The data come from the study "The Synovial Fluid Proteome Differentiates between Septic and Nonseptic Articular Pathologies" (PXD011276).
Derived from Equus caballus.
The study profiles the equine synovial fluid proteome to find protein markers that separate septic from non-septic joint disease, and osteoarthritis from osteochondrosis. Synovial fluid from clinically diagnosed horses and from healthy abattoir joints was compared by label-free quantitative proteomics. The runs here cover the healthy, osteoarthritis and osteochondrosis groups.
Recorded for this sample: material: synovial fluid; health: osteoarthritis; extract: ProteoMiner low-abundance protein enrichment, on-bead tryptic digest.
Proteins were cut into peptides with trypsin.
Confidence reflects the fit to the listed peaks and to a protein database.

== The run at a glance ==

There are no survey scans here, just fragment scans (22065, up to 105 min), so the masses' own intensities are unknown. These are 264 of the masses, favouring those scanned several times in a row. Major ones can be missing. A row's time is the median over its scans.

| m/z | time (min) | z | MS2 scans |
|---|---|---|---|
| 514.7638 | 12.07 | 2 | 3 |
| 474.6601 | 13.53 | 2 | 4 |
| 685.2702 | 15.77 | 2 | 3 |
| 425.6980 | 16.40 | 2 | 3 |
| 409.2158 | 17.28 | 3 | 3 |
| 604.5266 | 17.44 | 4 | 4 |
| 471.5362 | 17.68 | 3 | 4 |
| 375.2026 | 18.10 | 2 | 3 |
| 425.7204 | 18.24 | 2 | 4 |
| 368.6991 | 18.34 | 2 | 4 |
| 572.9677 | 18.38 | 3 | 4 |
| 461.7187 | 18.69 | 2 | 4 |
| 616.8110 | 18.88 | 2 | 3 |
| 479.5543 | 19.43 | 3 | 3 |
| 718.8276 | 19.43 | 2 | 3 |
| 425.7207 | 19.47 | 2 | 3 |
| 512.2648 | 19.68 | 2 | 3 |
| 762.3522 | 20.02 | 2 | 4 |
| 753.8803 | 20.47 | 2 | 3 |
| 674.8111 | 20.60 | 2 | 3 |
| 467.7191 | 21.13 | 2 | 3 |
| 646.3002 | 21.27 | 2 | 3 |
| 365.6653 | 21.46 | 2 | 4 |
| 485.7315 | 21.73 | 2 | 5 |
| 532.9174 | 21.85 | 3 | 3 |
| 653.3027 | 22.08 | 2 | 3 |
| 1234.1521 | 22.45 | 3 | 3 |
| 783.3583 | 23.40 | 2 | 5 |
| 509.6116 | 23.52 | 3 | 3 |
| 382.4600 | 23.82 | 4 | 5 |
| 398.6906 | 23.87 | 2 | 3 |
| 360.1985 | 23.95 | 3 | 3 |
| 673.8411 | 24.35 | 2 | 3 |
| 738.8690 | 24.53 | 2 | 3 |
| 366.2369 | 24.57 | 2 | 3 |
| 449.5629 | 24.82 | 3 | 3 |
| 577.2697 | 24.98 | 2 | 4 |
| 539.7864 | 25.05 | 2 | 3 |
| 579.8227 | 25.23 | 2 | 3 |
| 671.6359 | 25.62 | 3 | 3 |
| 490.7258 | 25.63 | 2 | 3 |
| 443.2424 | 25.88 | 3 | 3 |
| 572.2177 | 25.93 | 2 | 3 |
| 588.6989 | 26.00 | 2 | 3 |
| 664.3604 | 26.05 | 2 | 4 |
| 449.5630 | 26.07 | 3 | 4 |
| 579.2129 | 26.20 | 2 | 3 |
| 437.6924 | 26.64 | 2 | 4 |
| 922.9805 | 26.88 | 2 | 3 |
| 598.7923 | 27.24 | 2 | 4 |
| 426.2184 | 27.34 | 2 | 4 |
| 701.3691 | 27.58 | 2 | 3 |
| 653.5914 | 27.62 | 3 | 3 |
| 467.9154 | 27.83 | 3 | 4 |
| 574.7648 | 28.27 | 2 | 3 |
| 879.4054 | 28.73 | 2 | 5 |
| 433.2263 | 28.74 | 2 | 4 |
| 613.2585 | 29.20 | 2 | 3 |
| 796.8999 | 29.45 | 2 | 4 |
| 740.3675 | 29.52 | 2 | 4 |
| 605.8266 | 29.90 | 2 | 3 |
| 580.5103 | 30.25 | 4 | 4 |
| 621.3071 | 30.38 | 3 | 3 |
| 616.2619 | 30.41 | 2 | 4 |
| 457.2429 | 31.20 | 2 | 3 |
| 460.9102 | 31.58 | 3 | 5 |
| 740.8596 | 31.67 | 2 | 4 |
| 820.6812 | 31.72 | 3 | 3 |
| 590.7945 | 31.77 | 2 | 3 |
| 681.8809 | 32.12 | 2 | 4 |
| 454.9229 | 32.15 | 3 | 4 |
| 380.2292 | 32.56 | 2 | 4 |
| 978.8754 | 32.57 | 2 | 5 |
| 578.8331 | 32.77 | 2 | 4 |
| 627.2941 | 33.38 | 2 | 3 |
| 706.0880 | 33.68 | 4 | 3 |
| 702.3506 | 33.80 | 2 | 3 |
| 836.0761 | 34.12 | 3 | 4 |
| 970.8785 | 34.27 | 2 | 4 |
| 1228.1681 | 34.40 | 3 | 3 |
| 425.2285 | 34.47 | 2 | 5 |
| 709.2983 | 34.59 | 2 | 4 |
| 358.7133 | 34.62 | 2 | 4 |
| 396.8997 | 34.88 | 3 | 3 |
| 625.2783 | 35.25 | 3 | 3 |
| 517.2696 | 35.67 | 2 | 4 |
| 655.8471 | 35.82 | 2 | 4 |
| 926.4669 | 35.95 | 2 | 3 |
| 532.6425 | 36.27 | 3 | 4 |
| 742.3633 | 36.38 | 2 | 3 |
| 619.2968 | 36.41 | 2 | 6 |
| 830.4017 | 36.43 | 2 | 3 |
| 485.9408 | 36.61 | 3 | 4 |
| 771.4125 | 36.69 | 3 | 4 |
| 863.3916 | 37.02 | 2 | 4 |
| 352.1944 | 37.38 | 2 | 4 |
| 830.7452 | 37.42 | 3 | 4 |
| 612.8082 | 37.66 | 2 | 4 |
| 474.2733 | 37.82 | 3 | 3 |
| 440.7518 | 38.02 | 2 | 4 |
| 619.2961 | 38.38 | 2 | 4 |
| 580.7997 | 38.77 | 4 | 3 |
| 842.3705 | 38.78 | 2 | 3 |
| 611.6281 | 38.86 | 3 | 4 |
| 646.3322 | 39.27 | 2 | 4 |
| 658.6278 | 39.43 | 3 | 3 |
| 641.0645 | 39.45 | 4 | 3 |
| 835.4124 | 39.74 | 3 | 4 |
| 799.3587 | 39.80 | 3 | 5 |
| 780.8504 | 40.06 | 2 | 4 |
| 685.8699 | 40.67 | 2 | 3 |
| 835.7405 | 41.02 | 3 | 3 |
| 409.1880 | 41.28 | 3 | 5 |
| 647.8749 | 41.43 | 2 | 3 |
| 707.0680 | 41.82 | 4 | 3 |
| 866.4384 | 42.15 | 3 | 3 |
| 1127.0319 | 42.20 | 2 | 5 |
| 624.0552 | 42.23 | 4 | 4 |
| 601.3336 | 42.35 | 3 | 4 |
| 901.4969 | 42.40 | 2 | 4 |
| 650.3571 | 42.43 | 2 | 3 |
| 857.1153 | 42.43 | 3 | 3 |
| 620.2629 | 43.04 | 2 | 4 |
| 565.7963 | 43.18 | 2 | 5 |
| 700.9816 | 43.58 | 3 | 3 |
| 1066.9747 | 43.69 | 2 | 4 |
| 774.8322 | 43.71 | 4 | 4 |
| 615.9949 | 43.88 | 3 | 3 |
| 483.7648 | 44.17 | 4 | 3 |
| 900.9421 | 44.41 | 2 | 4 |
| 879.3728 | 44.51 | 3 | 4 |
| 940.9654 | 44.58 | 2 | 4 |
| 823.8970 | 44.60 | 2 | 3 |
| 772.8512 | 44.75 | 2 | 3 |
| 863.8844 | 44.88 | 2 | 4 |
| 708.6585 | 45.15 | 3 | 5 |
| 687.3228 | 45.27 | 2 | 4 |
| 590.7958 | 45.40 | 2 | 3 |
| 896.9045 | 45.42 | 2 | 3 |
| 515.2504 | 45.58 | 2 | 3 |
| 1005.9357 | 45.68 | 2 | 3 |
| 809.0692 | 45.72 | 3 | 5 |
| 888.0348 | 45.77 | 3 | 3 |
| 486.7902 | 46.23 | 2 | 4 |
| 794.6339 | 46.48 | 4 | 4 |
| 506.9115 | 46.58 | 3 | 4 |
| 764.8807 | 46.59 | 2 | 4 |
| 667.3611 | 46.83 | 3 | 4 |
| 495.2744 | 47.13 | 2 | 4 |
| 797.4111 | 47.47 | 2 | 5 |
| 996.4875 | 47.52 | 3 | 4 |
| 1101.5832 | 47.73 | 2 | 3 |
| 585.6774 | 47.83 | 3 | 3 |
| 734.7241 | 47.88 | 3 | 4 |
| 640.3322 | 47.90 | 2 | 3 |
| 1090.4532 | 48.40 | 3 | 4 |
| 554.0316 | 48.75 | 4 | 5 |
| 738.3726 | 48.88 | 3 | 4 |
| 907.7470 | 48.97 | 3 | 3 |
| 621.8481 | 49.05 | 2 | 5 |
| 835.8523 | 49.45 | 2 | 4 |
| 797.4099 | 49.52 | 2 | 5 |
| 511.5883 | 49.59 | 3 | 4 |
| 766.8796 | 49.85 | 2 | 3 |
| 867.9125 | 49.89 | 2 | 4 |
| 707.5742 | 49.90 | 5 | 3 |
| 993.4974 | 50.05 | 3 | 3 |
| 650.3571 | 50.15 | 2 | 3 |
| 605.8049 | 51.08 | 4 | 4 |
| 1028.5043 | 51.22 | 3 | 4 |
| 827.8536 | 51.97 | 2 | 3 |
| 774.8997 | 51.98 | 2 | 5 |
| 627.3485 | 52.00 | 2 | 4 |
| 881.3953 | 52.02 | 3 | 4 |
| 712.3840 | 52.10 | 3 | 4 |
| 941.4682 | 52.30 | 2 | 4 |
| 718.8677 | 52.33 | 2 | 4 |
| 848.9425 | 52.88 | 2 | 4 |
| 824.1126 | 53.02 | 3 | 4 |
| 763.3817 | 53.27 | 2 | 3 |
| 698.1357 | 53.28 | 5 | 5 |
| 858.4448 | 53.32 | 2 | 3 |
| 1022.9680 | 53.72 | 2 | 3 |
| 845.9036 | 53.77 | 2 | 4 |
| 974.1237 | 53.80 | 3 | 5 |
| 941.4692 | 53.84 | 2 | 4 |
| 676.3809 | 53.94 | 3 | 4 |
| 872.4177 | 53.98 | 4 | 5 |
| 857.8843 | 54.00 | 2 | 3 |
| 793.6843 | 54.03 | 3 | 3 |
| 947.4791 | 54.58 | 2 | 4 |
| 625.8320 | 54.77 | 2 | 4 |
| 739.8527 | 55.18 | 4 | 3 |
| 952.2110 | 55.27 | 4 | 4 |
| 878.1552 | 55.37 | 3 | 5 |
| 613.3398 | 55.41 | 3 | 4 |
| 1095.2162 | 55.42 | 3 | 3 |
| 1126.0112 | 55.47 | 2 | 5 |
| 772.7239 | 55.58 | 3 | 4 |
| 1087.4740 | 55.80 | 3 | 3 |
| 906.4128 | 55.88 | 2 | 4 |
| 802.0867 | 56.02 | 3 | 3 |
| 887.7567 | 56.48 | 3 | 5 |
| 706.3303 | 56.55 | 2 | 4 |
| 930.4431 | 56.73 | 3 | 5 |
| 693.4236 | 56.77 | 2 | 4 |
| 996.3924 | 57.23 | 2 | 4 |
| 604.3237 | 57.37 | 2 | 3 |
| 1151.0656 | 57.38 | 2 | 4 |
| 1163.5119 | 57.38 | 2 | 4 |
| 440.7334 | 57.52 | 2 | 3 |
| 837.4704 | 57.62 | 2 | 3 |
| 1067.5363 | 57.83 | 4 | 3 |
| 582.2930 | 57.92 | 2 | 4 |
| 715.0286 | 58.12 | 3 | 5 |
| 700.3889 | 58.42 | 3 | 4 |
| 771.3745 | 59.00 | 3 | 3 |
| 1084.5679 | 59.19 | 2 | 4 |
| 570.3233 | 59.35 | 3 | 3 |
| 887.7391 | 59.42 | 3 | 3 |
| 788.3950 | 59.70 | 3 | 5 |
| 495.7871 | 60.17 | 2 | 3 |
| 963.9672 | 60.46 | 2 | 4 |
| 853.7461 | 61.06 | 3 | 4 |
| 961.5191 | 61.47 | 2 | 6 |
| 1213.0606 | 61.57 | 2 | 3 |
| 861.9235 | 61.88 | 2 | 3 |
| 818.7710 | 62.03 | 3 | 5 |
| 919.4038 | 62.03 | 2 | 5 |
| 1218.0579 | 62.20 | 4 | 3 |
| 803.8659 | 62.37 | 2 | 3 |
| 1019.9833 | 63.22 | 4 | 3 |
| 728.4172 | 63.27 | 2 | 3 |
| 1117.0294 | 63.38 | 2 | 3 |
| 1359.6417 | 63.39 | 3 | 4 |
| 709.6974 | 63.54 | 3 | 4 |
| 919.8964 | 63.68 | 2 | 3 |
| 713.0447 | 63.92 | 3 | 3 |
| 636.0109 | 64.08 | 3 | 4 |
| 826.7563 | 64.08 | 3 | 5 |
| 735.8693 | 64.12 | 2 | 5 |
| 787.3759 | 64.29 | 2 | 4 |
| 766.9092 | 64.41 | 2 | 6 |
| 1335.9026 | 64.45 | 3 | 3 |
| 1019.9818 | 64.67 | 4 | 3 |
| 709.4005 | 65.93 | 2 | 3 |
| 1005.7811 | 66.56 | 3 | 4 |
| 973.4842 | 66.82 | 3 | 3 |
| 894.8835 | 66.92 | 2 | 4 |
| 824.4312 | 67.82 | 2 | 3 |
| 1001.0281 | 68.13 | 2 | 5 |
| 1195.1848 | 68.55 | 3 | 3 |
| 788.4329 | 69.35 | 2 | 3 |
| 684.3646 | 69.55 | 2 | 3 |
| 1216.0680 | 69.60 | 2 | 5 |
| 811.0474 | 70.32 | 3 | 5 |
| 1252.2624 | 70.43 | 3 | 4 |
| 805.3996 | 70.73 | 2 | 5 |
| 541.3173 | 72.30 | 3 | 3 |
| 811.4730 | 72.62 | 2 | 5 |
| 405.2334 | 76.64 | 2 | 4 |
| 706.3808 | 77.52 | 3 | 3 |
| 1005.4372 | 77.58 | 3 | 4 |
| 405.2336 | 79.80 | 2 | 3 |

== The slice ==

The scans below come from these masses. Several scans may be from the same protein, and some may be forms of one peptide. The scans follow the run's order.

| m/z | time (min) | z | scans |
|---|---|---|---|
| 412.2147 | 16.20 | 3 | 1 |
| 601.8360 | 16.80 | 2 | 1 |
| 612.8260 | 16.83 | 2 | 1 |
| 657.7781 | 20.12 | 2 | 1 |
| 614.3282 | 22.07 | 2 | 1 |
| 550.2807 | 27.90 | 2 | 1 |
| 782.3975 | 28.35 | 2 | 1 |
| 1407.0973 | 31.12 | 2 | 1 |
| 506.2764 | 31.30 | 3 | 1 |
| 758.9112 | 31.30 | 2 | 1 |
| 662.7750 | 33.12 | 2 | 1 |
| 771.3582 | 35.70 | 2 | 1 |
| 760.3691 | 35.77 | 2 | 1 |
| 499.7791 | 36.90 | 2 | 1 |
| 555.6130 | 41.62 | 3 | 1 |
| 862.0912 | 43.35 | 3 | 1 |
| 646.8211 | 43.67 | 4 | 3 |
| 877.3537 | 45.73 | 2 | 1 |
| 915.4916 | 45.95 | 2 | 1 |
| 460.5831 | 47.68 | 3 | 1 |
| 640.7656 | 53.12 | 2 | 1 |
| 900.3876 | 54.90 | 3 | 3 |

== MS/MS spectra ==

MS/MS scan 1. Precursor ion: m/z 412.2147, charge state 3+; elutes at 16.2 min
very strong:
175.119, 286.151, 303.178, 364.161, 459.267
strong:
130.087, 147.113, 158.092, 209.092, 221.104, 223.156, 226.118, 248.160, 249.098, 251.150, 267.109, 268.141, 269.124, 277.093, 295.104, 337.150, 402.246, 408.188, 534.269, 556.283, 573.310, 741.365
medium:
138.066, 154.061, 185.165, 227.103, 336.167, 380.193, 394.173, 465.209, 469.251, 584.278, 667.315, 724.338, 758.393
Peptide call: PEHLGQNGVQR, probability 0.99
Protein: Complement C3 (C3, A0A9L0RG95)
Peak assignments:
303.178: y2
175.119: y1
364.161: b3
459.267: y4
286.151: y2-NH3
249.098: internal-EH-H2O
267.109: internal-EH
573.310: y5
251.150: internal-HL
402.246: y3
741.365: y7-NH3
223.156: internal-HL-CO
158.092: y1-NH3
209.092: b2-H2O
556.283: y5-NH3
534.269: b5
758.393: y7
227.103: b2
336.167: a3
380.193: internal-EHL

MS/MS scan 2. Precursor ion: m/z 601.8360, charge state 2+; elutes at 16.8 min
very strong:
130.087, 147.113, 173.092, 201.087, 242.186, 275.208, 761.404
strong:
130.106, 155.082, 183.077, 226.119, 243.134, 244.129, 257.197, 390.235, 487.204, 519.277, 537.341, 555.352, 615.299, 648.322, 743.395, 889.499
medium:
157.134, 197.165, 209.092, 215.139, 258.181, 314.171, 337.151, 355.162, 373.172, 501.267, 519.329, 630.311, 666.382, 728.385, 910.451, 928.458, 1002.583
Peptide call: EALKLEEDKK, probability 0.99
Protein: Complement C3 (C3, A0A9L0RG95)
Peak assignments:
201.087: b2
147.113: y1
275.208: y2
130.087: y1-NH3
761.404: y6
173.092: a2
242.186: internal-LK
889.499: y7
183.077: b2-H2O
537.341: b5-H2O
244.129: internal-DK
648.322: y5
243.134: internal-LE
743.395: y6-H2O
257.197: y2-H2O
390.235: y3
555.352: b5
519.277: y4
487.204: internal-LEED
630.311: y5-H2O
910.451: b8-H2O
314.171: b3
1002.583: y8
258.181: y2-NH3
928.458: b8
373.172: internal-EDK
501.267: y4-H2O
355.162: internal-EDK-H2O
666.382: b6-H2O
215.139: internal-LE-CO

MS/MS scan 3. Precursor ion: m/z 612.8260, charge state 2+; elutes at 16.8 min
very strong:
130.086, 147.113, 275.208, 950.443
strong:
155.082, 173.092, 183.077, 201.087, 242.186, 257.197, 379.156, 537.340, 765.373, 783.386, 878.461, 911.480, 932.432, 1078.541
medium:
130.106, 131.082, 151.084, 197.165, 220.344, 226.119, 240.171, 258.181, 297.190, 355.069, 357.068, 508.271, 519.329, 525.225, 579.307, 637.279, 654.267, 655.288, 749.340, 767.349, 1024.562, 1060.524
Compared with scan 2, this peptide measures about 21.98 Da heavier. The peaks in common include that scan's b2, y1 and y2. Moved by the same mass: that scan's b8 to 950.443, y6 to 783.386, y7 to 911.480, y8 to 1024.562.
Peptide call: EALKLEEDKK and a sodium ion in place of a proton (+21.982 Da), position not fixed by the fragments, probability 0.90
Protein: Complement C3 (C3, A0A9L0RG95)
Peak assignments:
147.113: y1
130.086: y1-NH3
275.208: y2
950.443: b8
173.092: a2
201.087: b2
783.386: y6
911.480: y7
1078.541: b9
537.340: b5-H2O
242.186: internal-LK
257.197: y2-H2O
183.077: b2-H2O
932.432: b8-H2O
765.373: y6-H2O
258.181: y2-NH3
1024.562: y8
1060.524: b9-H2O

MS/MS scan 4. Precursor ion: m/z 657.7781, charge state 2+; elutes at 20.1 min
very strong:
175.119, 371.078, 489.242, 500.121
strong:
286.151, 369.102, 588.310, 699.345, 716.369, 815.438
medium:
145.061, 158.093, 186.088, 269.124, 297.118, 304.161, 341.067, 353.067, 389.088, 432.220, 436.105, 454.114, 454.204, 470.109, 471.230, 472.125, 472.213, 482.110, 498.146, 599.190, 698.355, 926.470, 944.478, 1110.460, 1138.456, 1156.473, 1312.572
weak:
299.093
Peptide call: SGSDEVQVGQER + an aluminium ion in place of three protons (+23.958 Da) (site open), probability 0.90
Protein: Complement C3 (C3, A0A9L0RG95)
Peak assignments:
175.119: y1
489.242: y4
371.078: b4
500.121: b5
588.310: y5
716.369: y6
286.151: y2-H2O
815.438: y7
699.345: y6-NH3
158.093: y1-NH3
472.125: a5
482.110: b5-H2O
353.067: b4-H2O
145.061: b2
186.088: internal-GQ
599.190: b6
944.478: y8
304.161: y2
471.230: y4-H2O
698.355: y6-H2O
432.220: y3
926.470: y8-H2O
472.213: y4-NH3

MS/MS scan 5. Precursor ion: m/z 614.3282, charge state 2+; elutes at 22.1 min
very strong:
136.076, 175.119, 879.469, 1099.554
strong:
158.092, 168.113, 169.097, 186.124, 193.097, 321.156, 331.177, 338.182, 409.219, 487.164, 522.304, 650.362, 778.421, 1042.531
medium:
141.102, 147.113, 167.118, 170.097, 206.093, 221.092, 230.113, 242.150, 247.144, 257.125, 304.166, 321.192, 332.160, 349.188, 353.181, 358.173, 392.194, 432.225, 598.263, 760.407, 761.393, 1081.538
Peptide call: KGYTQQLAYR, probability 0.99
Protein: Complement C3 (C3, A0A9L0RG95)
Peak assignments:
1099.554: y9
136.076: Imm-Y
175.119: y1
879.469: y7
778.421: y6
1042.531: y8
522.304: y4
409.219: y3
650.362: y5
186.124: b2
169.097: b2-NH3
158.092: y1-NH3
168.113: b2-H2O
321.156: y2-NH3
338.182: y2
331.177: b3-H2O
193.097: internal-GY-CO
349.188: b3
432.225: b4-H2O
230.113: internal-TQ
221.092: internal-GY
761.393: y6-NH3
321.192: a3
332.160: b3-NH3
1081.538: y9-H2O
392.194: y3-NH3
257.125: internal-QQ
358.173: internal-TQQ
242.150: internal-QL

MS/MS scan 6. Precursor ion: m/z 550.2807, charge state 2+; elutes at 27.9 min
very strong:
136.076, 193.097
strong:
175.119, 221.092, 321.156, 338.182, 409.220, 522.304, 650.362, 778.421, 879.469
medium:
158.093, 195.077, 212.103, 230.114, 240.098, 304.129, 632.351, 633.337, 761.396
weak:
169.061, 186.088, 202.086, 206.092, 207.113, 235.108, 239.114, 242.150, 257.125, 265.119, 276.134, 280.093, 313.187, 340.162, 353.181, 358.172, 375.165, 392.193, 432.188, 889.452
Compared with scan 5, the neutral mass is about 128.10 Da lighter. Shared peaks include scan 5's y1, y2, y3, y4, y5, y6 and y7. Shifted by that mass: that scan's b3 to 221.092 (b2 here).
Peptide call: GYTQQLAYR, probability 0.99
Protein: Complement C3 (C3, A0A9L0RG95)
Peak assignments:
136.076: Imm-Y
193.097: a2
650.362: y5
175.119: y1
409.220: y3
522.304: y4
879.469: y7
778.421: y6
221.092: b2
321.156: y2-NH3
338.182: y2
230.114: internal-TQ
761.396: y6-NH3
212.103: internal-TQ-H2O
158.093: y1-NH3
633.337: y5-NH3
304.129: b3-H2O
392.193: y3-NH3
432.188: b4-H2O
358.172: internal-TQQ
207.113: internal-AY-CO
257.125: internal-QQ
313.187: internal-QLA
340.162: internal-TQQ-H2O
242.150: internal-QL
265.119: internal-YT
235.108: internal-AY

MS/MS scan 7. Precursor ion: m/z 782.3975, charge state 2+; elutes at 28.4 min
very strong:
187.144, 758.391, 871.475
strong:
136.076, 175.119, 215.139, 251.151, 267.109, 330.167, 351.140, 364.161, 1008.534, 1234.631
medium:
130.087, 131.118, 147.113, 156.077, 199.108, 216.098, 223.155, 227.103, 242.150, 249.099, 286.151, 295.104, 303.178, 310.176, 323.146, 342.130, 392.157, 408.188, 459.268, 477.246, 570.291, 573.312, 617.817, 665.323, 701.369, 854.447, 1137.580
Compared with scan 1, the neutral mass is about 329.16 Da heavier. Recurring here: that scan's y1, y2, y4, y5 and y7.
Peptide call: TLDPEHLGQNGVQR, probability 0.99
Protein: Complement C3 (C3, A0A9L0RG95)
Peak assignments:
758.391: y7
187.144: a2
871.475: y8
175.119: y1
364.161: internal-PEH
1008.534: y9
215.139: b2
251.151: internal-HL
1234.631: y11
330.167: b3
267.109: internal-EH
223.155: internal-HL-CO
227.103: internal-PE
1137.580: y10
249.099: internal-EH-H2O
701.369: y6
199.108: internal-PE-CO
459.268: y4
573.312: y5
286.151: y2-NH3
303.178: y2
477.246: internal-PEHL
854.447: y8-NH3
617.817: y11 2+
342.130: internal-DPE

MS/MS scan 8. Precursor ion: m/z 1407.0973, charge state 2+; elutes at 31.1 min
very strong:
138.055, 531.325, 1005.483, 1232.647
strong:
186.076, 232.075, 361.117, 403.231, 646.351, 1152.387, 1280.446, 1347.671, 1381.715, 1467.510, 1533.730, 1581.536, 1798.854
Peptide call: C[Carbamidomethyl]AEESC[Carbamidomethyl]FMHQADDKVTEEDRLDK, probability 0.90
Protein: Complement C3 (C3, A0A9L0RG95)
Peak assignments:
531.325: y4
1232.647: y10
1005.483: y8
1280.446: b10
1798.854: y15
1533.730: y13
1347.671: y11
1152.387: b9
1581.536: b13
361.117: b3
232.075: b2
646.351: y5

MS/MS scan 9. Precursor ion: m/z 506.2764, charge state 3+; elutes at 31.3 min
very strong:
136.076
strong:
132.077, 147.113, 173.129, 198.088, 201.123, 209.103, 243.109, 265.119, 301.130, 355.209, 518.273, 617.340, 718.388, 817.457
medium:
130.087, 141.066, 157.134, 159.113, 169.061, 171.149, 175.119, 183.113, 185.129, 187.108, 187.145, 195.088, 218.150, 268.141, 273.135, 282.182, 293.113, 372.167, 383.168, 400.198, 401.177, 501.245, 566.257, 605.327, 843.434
Peptide call: [Carbamidomethyl]-GQGTLSVVTVYHAK, probability 0.75
Protein: Complement C3 (C3, A0A9L0RG95), if the peptide is right
Peak assignments:
136.076: Imm-Y
355.209: y3
718.388: y6
301.130: internal-YH
518.273: y4
209.103: internal-HA
243.109: b2
147.113: y1
201.123: y2-NH3
817.457: y7
617.340: y5
130.087: y1-NH3
372.167: internal-YHA
383.168: b4-H2O
218.150: y2
273.135: internal-YH-CO
159.113: internal-SV-CO
501.245: y4-NH3
187.108: internal-SV
400.198: internal-VYH
401.177: b4

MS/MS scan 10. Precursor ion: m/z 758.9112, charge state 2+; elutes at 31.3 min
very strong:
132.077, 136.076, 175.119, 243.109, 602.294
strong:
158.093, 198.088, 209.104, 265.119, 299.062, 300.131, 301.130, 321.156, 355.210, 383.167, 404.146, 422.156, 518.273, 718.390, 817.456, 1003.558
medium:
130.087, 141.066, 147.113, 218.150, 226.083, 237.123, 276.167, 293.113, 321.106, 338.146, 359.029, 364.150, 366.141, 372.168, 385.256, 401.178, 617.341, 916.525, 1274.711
Peptide call: [Carbamidomethyl]-GQGTLSVVTVYHAK, probability 0.60
Protein: Complement C3 (C3, A0A9L0RG95), if the peptide is right
Peak assignments:
136.076: Imm-Y
243.109: b2
355.210: y3
518.273: y4
1003.558: y9
817.456: y7
383.167: b4-H2O
209.104: internal-HA
718.390: y6
301.130: internal-YH
300.131: b3
1274.711: y12
218.150: y2
916.525: y8
226.083: b2-NH3
401.178: b4
372.168: internal-YHA
147.113: y1
130.087: y1-NH3
617.341: y5

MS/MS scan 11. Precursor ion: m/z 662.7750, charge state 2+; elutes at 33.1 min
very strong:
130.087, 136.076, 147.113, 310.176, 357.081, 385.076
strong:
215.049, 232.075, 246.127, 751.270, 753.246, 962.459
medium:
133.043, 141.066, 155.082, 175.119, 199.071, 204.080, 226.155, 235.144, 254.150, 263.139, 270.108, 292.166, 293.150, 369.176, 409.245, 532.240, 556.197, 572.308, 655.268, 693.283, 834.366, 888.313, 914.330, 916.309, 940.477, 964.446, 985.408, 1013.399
Peptide call: AC[Carbamidomethyl]EPGVDYVYK, carrying an aluminium ion in place of three protons (+23.958 Da) at an undetermined site, probability 0.90
Protein: Complement C3 (C3, A0A9L0RG95)
Peak assignments:
136.076: Imm-Y
147.113: y1
357.081: a3
130.087: y1-NH3
385.076: b3
310.176: y2
232.075: b2
753.246: b7
133.043: Imm-C(cam)
204.080: a2
940.477: y8
292.166: y2-H2O
409.245: y3
916.309: b8
369.176: internal-PGVD
155.082: internal-PG
235.144: internal-YV-CO
888.313: a8
532.240: internal-PGVDY
572.308: y4
263.139: internal-YV
254.150: internal-PGV
293.150: y2-NH3

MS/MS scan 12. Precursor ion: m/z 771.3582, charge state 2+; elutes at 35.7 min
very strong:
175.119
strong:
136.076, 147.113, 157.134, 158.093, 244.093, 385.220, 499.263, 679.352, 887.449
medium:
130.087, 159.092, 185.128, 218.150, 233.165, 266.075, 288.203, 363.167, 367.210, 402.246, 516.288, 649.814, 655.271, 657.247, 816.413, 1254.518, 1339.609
Peptide call: AGDFLEAHYNNLR with a sodium ion in place of a proton (+21.982 Da) (unlocalised), probability 0.90
Protein: Complement C3 (C3, A0A9L0RG95)
Peak assignments:
175.119: y1
499.263: y4-NH3
887.449: y7
385.220: y3-NH3
679.352: y5
244.093: b3
136.076: Imm-Y
158.093: y1-NH3
816.413: y6
516.288: y4
655.271: b6
288.203: y2
402.246: y3
649.814: y10 2+
1254.518: b11

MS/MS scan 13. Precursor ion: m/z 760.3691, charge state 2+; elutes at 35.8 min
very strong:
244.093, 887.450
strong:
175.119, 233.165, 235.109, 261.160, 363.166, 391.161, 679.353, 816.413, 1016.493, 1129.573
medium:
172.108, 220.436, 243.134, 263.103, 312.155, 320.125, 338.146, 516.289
Relative to scan 12, this peptide measures about 21.98 Da lighter. The peaks in common include that scan's b3, y1, y4, y5, y6 and y7.
Peptide call: AGDFLEAHYNNLR, probability 0.99
Protein: Complement C3 (C3, A0A9L0RG95)
Peak assignments:
244.093: b3
887.450: y7
1016.493: y8
679.353: y5
816.413: y6
363.166: a4
175.119: y1
1129.573: y9
391.161: b4
233.165: internal-FL-CO
261.160: internal-FL
235.109: internal-DF-CO
243.134: internal-LE
516.289: y4
320.125: internal-GDF
263.103: internal-DF
338.146: internal-EAH

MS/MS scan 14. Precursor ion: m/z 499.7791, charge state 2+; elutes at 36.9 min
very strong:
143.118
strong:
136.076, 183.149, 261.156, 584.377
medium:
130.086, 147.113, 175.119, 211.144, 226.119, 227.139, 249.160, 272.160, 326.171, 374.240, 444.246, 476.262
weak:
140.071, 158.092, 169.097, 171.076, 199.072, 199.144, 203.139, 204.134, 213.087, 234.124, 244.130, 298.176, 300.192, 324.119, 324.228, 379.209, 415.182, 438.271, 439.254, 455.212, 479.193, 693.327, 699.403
Peptide call: [Carbamidomethyl]-LEDPLLNK, probability 0.75
Protein: Complement C3 (C3, A0A9L0RG95), if the peptide is right
Peak assignments:
143.118: a1
584.377: y5
183.149: internal-PL-CO
261.156: y2
211.144: internal-PL
147.113: y1
130.086: y1-NH3
272.160: a2
374.240: y3
326.171: internal-DPL
324.228: internal-PLL
699.403: y6
439.254: internal-DPLL
244.130: y2-NH3
213.087: internal-DP
455.212: internal-EDPL
415.182: b3
438.271: internal-PLLN

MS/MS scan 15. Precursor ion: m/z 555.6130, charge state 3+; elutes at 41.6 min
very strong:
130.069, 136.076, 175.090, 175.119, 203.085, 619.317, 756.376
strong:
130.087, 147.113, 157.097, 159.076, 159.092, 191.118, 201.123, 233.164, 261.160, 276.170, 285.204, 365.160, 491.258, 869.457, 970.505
Peptide call: MAFLTMTLHQGGTTR, probability 0.99
Protein: Phosphatidylinositol-glycan-specific phospholipase D (GPLD1, A0A9L0RLW0)
Peak assignments:
175.090: a2
203.085: b2
619.317: y6
175.119: y1
756.376: y7
233.164: internal-FL-CO
159.076: internal-GT
491.258: y5
261.160: internal-FL
869.457: y8
970.505: y9
276.170: y2

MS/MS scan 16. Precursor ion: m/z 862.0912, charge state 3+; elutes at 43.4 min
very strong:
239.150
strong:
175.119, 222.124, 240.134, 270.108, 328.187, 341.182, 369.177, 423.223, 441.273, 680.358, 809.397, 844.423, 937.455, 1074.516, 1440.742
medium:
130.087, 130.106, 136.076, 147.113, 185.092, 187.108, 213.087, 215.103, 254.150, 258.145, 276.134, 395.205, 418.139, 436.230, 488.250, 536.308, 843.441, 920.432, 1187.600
Peptide call: QKPDGVFQEDGPVIHQEMIGGFR, probability 0.90
Protein: Complement C3 (C3, A0A9L0RG95)
Peak assignments:
239.150: b2-H2O
240.134: b2-NH3
1074.516: y9
175.119: y1
270.108: internal-PDG
341.182: internal-KPD
937.455: y8
369.177: internal-PDGV
809.397: y7
1440.742: y13
680.358: y6
436.230: y4
276.134: internal-FQ
213.087: internal-PD
1187.600: y10
185.092: internal-PD-CO
920.432: y8-NH3
254.150: internal-GPV

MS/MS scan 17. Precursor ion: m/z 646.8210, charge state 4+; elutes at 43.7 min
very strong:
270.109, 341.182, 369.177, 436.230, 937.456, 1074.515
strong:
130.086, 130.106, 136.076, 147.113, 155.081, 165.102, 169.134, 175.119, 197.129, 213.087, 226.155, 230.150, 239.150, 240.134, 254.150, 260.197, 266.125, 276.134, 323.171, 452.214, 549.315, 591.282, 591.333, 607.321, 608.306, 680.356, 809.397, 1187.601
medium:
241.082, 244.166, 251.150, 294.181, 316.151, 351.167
The same neutral mass as scan 16, in a different charge state and at about the same time. Shared peaks include that scan's y1, y4, y6, y7, y8, y9 and y10.
Peptide call: QKPDGVFQEDGPVIHQEMIGGFR, probability 0.90
Protein: Complement C3 (C3, A0A9L0RG95)
Peak assignments:
1074.515: y9
341.182: internal-KPD
937.456: y8
436.230: y4
369.177: internal-PDGV
270.109: internal-PDG
809.397: y7
169.134: internal-PV-CO
608.306: b6-NH3
607.321: b6-H2O
239.150: b2-H2O
240.134: b2-NH3
680.356: y6
155.081: internal-GP
549.315: y5
175.119: y1
452.214: b4-NH3
213.087: internal-PD
1187.601: y10
276.134: internal-FQ
254.150: internal-GPV
197.129: internal-PV
226.155: internal-KP
266.125: internal-HQ
251.150: internal-IH

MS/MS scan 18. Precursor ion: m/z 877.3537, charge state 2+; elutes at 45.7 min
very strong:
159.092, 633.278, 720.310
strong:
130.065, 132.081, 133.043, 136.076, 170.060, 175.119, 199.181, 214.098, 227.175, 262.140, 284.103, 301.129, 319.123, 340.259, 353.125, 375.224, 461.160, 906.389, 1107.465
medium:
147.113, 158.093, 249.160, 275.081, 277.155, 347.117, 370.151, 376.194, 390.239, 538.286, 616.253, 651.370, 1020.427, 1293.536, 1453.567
Peptide call: WNC[Carbamidomethyl]WSNWSPC[Carbamidomethyl]SGGR, probability 0.99
Protein: Complement component C8 beta chain (C8B, A0A3Q2LBD1)
Peak assignments:
159.092: Imm-W
633.278: y6
720.310: y7
1107.465: y10
284.103: b2-NH3
301.129: b2
133.043: Imm-C(cam)
906.389: y8
461.160: b3
319.123: internal-C[Carbamidomethyl]W-CO
175.119: y1
1020.427: y9
1293.536: y11
376.194: y4
1453.567: y12
347.117: internal-C[Carbamidomethyl]W
275.081: internal-NC[Carbamidomethyl]
158.093: y1-NH3
616.253: y6-NH3

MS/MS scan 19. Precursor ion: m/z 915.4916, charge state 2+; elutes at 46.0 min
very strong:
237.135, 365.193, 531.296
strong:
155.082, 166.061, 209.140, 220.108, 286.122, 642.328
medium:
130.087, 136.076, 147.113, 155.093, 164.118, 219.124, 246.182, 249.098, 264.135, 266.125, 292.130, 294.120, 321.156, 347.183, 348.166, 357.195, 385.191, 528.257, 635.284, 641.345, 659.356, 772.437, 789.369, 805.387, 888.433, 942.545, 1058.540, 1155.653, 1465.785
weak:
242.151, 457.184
Peptide call: VHQYFNVGLIQPGMVK, probability 0.99
Protein: Complement C3 (C3, A0A9L0RG95)
Peak assignments:
237.135: b2
531.296: y5
365.193: b3
286.122: internal-PGM
209.140: a2
155.082: internal-PG
642.328: y6-NH3
266.125: internal-HQ
246.182: y2
147.113: y1
385.191: internal-PGMV
641.345: b11-H2O 2+
942.545: y9
130.087: y1-NH3
789.369: b6
219.124: b2-H2O
348.166: b3-NH3
528.257: b4
136.076: Imm-Y
1058.540: b9
888.433: b7
264.135: internal-QY-CO
659.356: y6
772.437: y7
292.130: internal-QY
347.183: b3-H2O
1465.785: y13
1155.653: y11
242.151: internal-IQ

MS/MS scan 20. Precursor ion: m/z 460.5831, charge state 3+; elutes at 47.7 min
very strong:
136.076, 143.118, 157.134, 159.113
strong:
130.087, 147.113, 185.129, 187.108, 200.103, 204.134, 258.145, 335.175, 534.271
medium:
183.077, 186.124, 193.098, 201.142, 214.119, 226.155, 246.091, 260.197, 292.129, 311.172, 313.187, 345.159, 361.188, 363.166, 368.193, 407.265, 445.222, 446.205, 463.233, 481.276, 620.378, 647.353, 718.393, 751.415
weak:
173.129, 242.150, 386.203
Peptide call: SVAIAGYALAQMGK, probability 0.99
Protein: Complement C3 (C3, A0A9L0RG95)
Peak assignments:
159.113: a2
136.076: Imm-Y
157.134: internal-AI-CO
335.175: y3
185.129: internal-AI
187.108: b2
534.271: y5
204.134: y2
200.103: internal-AQ
147.113: y1
130.087: y1-NH3
258.145: b3
186.124: y2-H2O
292.129: internal-AGY
647.353: y6
446.205: y4-NH3
313.187: internal-LAQ
718.393: y7
363.166: internal-AGYA
445.222: y4-H2O
463.233: y4
481.276: b6-H2O
242.150: internal-IAG

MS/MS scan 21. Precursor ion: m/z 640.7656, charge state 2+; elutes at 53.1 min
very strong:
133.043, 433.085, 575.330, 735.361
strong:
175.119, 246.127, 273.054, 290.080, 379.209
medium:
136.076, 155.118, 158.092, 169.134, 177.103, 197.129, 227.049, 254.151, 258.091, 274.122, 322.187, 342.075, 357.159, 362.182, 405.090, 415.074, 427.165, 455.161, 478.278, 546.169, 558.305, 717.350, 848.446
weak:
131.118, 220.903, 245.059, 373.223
Peptide call: C[Pyro-carbamidomethyl]EC[Carbamidomethyl]IC[Carbamidomethyl]PVGFR, probability 0.75
Protein: Complement component C8 beta chain (C8B, A0A3Q2LBD1), if the peptide is right
Peak assignments:
133.043: Imm-C(cam)
575.330: y5
433.085: b3
735.361: y6
175.119: y1
379.209: y3
273.054: b2
290.080: internal-EC[Carbamidomethyl]
246.127: internal-C[Carbamidomethyl]I-CO
405.090: a3
158.092: y1-NH3
169.134: internal-PV-CO
848.446: y7
357.159: internal-C[Carbamidomethyl]PV
362.182: y3-NH3
254.151: internal-PVG
558.305: y5-NH3
478.278: y4
546.169: b4
274.122: internal-C[Carbamidomethyl]I
197.129: internal-PV
415.074: b3-H2O
322.187: y2
258.091: internal-C[Carbamidomethyl]P
245.059: a2

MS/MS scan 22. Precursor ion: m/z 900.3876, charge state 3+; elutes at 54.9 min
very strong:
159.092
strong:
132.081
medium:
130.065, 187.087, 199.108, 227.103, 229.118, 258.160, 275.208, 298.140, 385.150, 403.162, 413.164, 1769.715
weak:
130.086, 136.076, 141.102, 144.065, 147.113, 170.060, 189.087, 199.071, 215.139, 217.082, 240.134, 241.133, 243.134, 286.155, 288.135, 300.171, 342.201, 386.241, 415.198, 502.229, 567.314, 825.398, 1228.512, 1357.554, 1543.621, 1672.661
Peptide call: DTWVELWPEADEC[Carbamidomethyl]QDEEYEKK, probability 0.99
Protein: Complement C3 (C3, A0A9L0RG95)
Peak assignments:
159.092: Imm-W
385.150: b3-H2O
227.103: internal-PE
229.118: internal-VE
403.162: b3
199.108: internal-PE-CO
258.160: internal-WV-CO
275.208: y2
413.164: internal-PEAD
1769.715: y14
298.140: internal-PEA
286.155: internal-WV
147.113: y1
217.082: b2
130.086: y1-NH3
567.314: y4
199.071: b2-H2O
342.201: internal-VEL
136.076: Imm-Y
1228.512: y9
189.087: a2
1543.621: y12
825.398: y6
415.198: internal-WVE
215.139: internal-EL-CO
502.229: b4
1357.554: y10
1672.661: y13
288.135: internal-TW
386.241: y3-H2O
243.134: internal-EL
300.171: internal-LW

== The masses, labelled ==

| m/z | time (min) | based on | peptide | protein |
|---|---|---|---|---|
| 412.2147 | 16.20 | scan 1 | PEHLGQNGVQR | Complement C3 (A0A9L0RG95) |
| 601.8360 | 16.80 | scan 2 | EALKLEEDKK | Complement C3 (A0A9L0RG95) |
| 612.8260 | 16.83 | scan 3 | EALKLEEDKK, carrying a sodium ion in place of a proton (+21.982 Da) at an undetermined site | Complement C3 (A0A9L0RG95) |
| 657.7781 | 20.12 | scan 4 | SGSDEVQVGQER and an aluminium ion in place of three protons (+23.958 Da), position not fixed by the fragments | Complement C3 (A0A9L0RG95) |
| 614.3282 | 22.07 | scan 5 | KGYTQQLAYR | Complement C3 (A0A9L0RG95) |
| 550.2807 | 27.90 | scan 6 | GYTQQLAYR | Complement C3 (A0A9L0RG95) |
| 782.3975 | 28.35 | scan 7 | TLDPEHLGQNGVQR | Complement C3 (A0A9L0RG95) |
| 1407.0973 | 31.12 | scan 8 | C[Carbamidomethyl]AEESC[Carbamidomethyl]FMHQADDKVTEEDRLDK | Complement C3 (A0A9L0RG95) |
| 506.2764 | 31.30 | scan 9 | [Carbamidomethyl]-GQGTLSVVTVYHAK (uncertain) | Complement C3 (A0A9L0RG95), if the peptide is right |
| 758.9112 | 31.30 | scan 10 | [Carbamidomethyl]-GQGTLSVVTVYHAK (uncertain) | Complement C3 (A0A9L0RG95), if the peptide is right |
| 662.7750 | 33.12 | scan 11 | AC[Carbamidomethyl]EPGVDYVYK plus an aluminium ion in place of three protons (+23.958 Da), site not determined | Complement C3 (A0A9L0RG95) |
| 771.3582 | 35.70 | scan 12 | AGDFLEAHYNNLR and a sodium ion in place of a proton (+21.982 Da), position not fixed by the fragments | Complement C3 (A0A9L0RG95) |
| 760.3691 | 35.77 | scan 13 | AGDFLEAHYNNLR | Complement C3 (A0A9L0RG95) |
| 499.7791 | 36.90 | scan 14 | [Carbamidomethyl]-LEDPLLNK (uncertain) | Complement C3 (A0A9L0RG95), if the peptide is right |
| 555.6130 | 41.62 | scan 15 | MAFLTMTLHQGGTTR | GPLD1 |
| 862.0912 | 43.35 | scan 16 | QKPDGVFQEDGPVIHQEMIGGFR | Complement C3 (A0A9L0RG95) |
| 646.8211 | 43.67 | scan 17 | QKPDGVFQEDGPVIHQEMIGGFR | Complement C3 (A0A9L0RG95) |
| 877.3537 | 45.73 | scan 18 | WNC[Carbamidomethyl]WSNWSPC[Carbamidomethyl]SGGR | C8B |
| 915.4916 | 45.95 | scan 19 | VHQYFNVGLIQPGMVK | Complement C3 (A0A9L0RG95) |
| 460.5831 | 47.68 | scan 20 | SVAIAGYALAQMGK | Complement C3 (A0A9L0RG95) |
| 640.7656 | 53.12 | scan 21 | C[Pyro-carbamidomethyl]EC[Carbamidomethyl]IC[Carbamidomethyl]PVGFR (uncertain) | C8B, if the peptide is right |
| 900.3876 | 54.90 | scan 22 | DTWVELWPEADEC[Carbamidomethyl]QDEEYEKK | Complement C3 (A0A9L0RG95) |

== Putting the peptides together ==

- Scans 1, 2, 3, 4, 5, 6, 7, 8, 11, 12, 13, 16, 17, 19, 20 and 22: 13 peptides of Complement C3 (C3, A0A9L0RG95). These scans cover residues 1019-1032, 1124-1133, 1185-1207, 1245-1257, 1261-1274, 1536-1551, 1586-1619, 1644-1655, 1665-1674 and 1698-1718 of its 1736 residues. Scans 9, 10 and 14 may belong here too.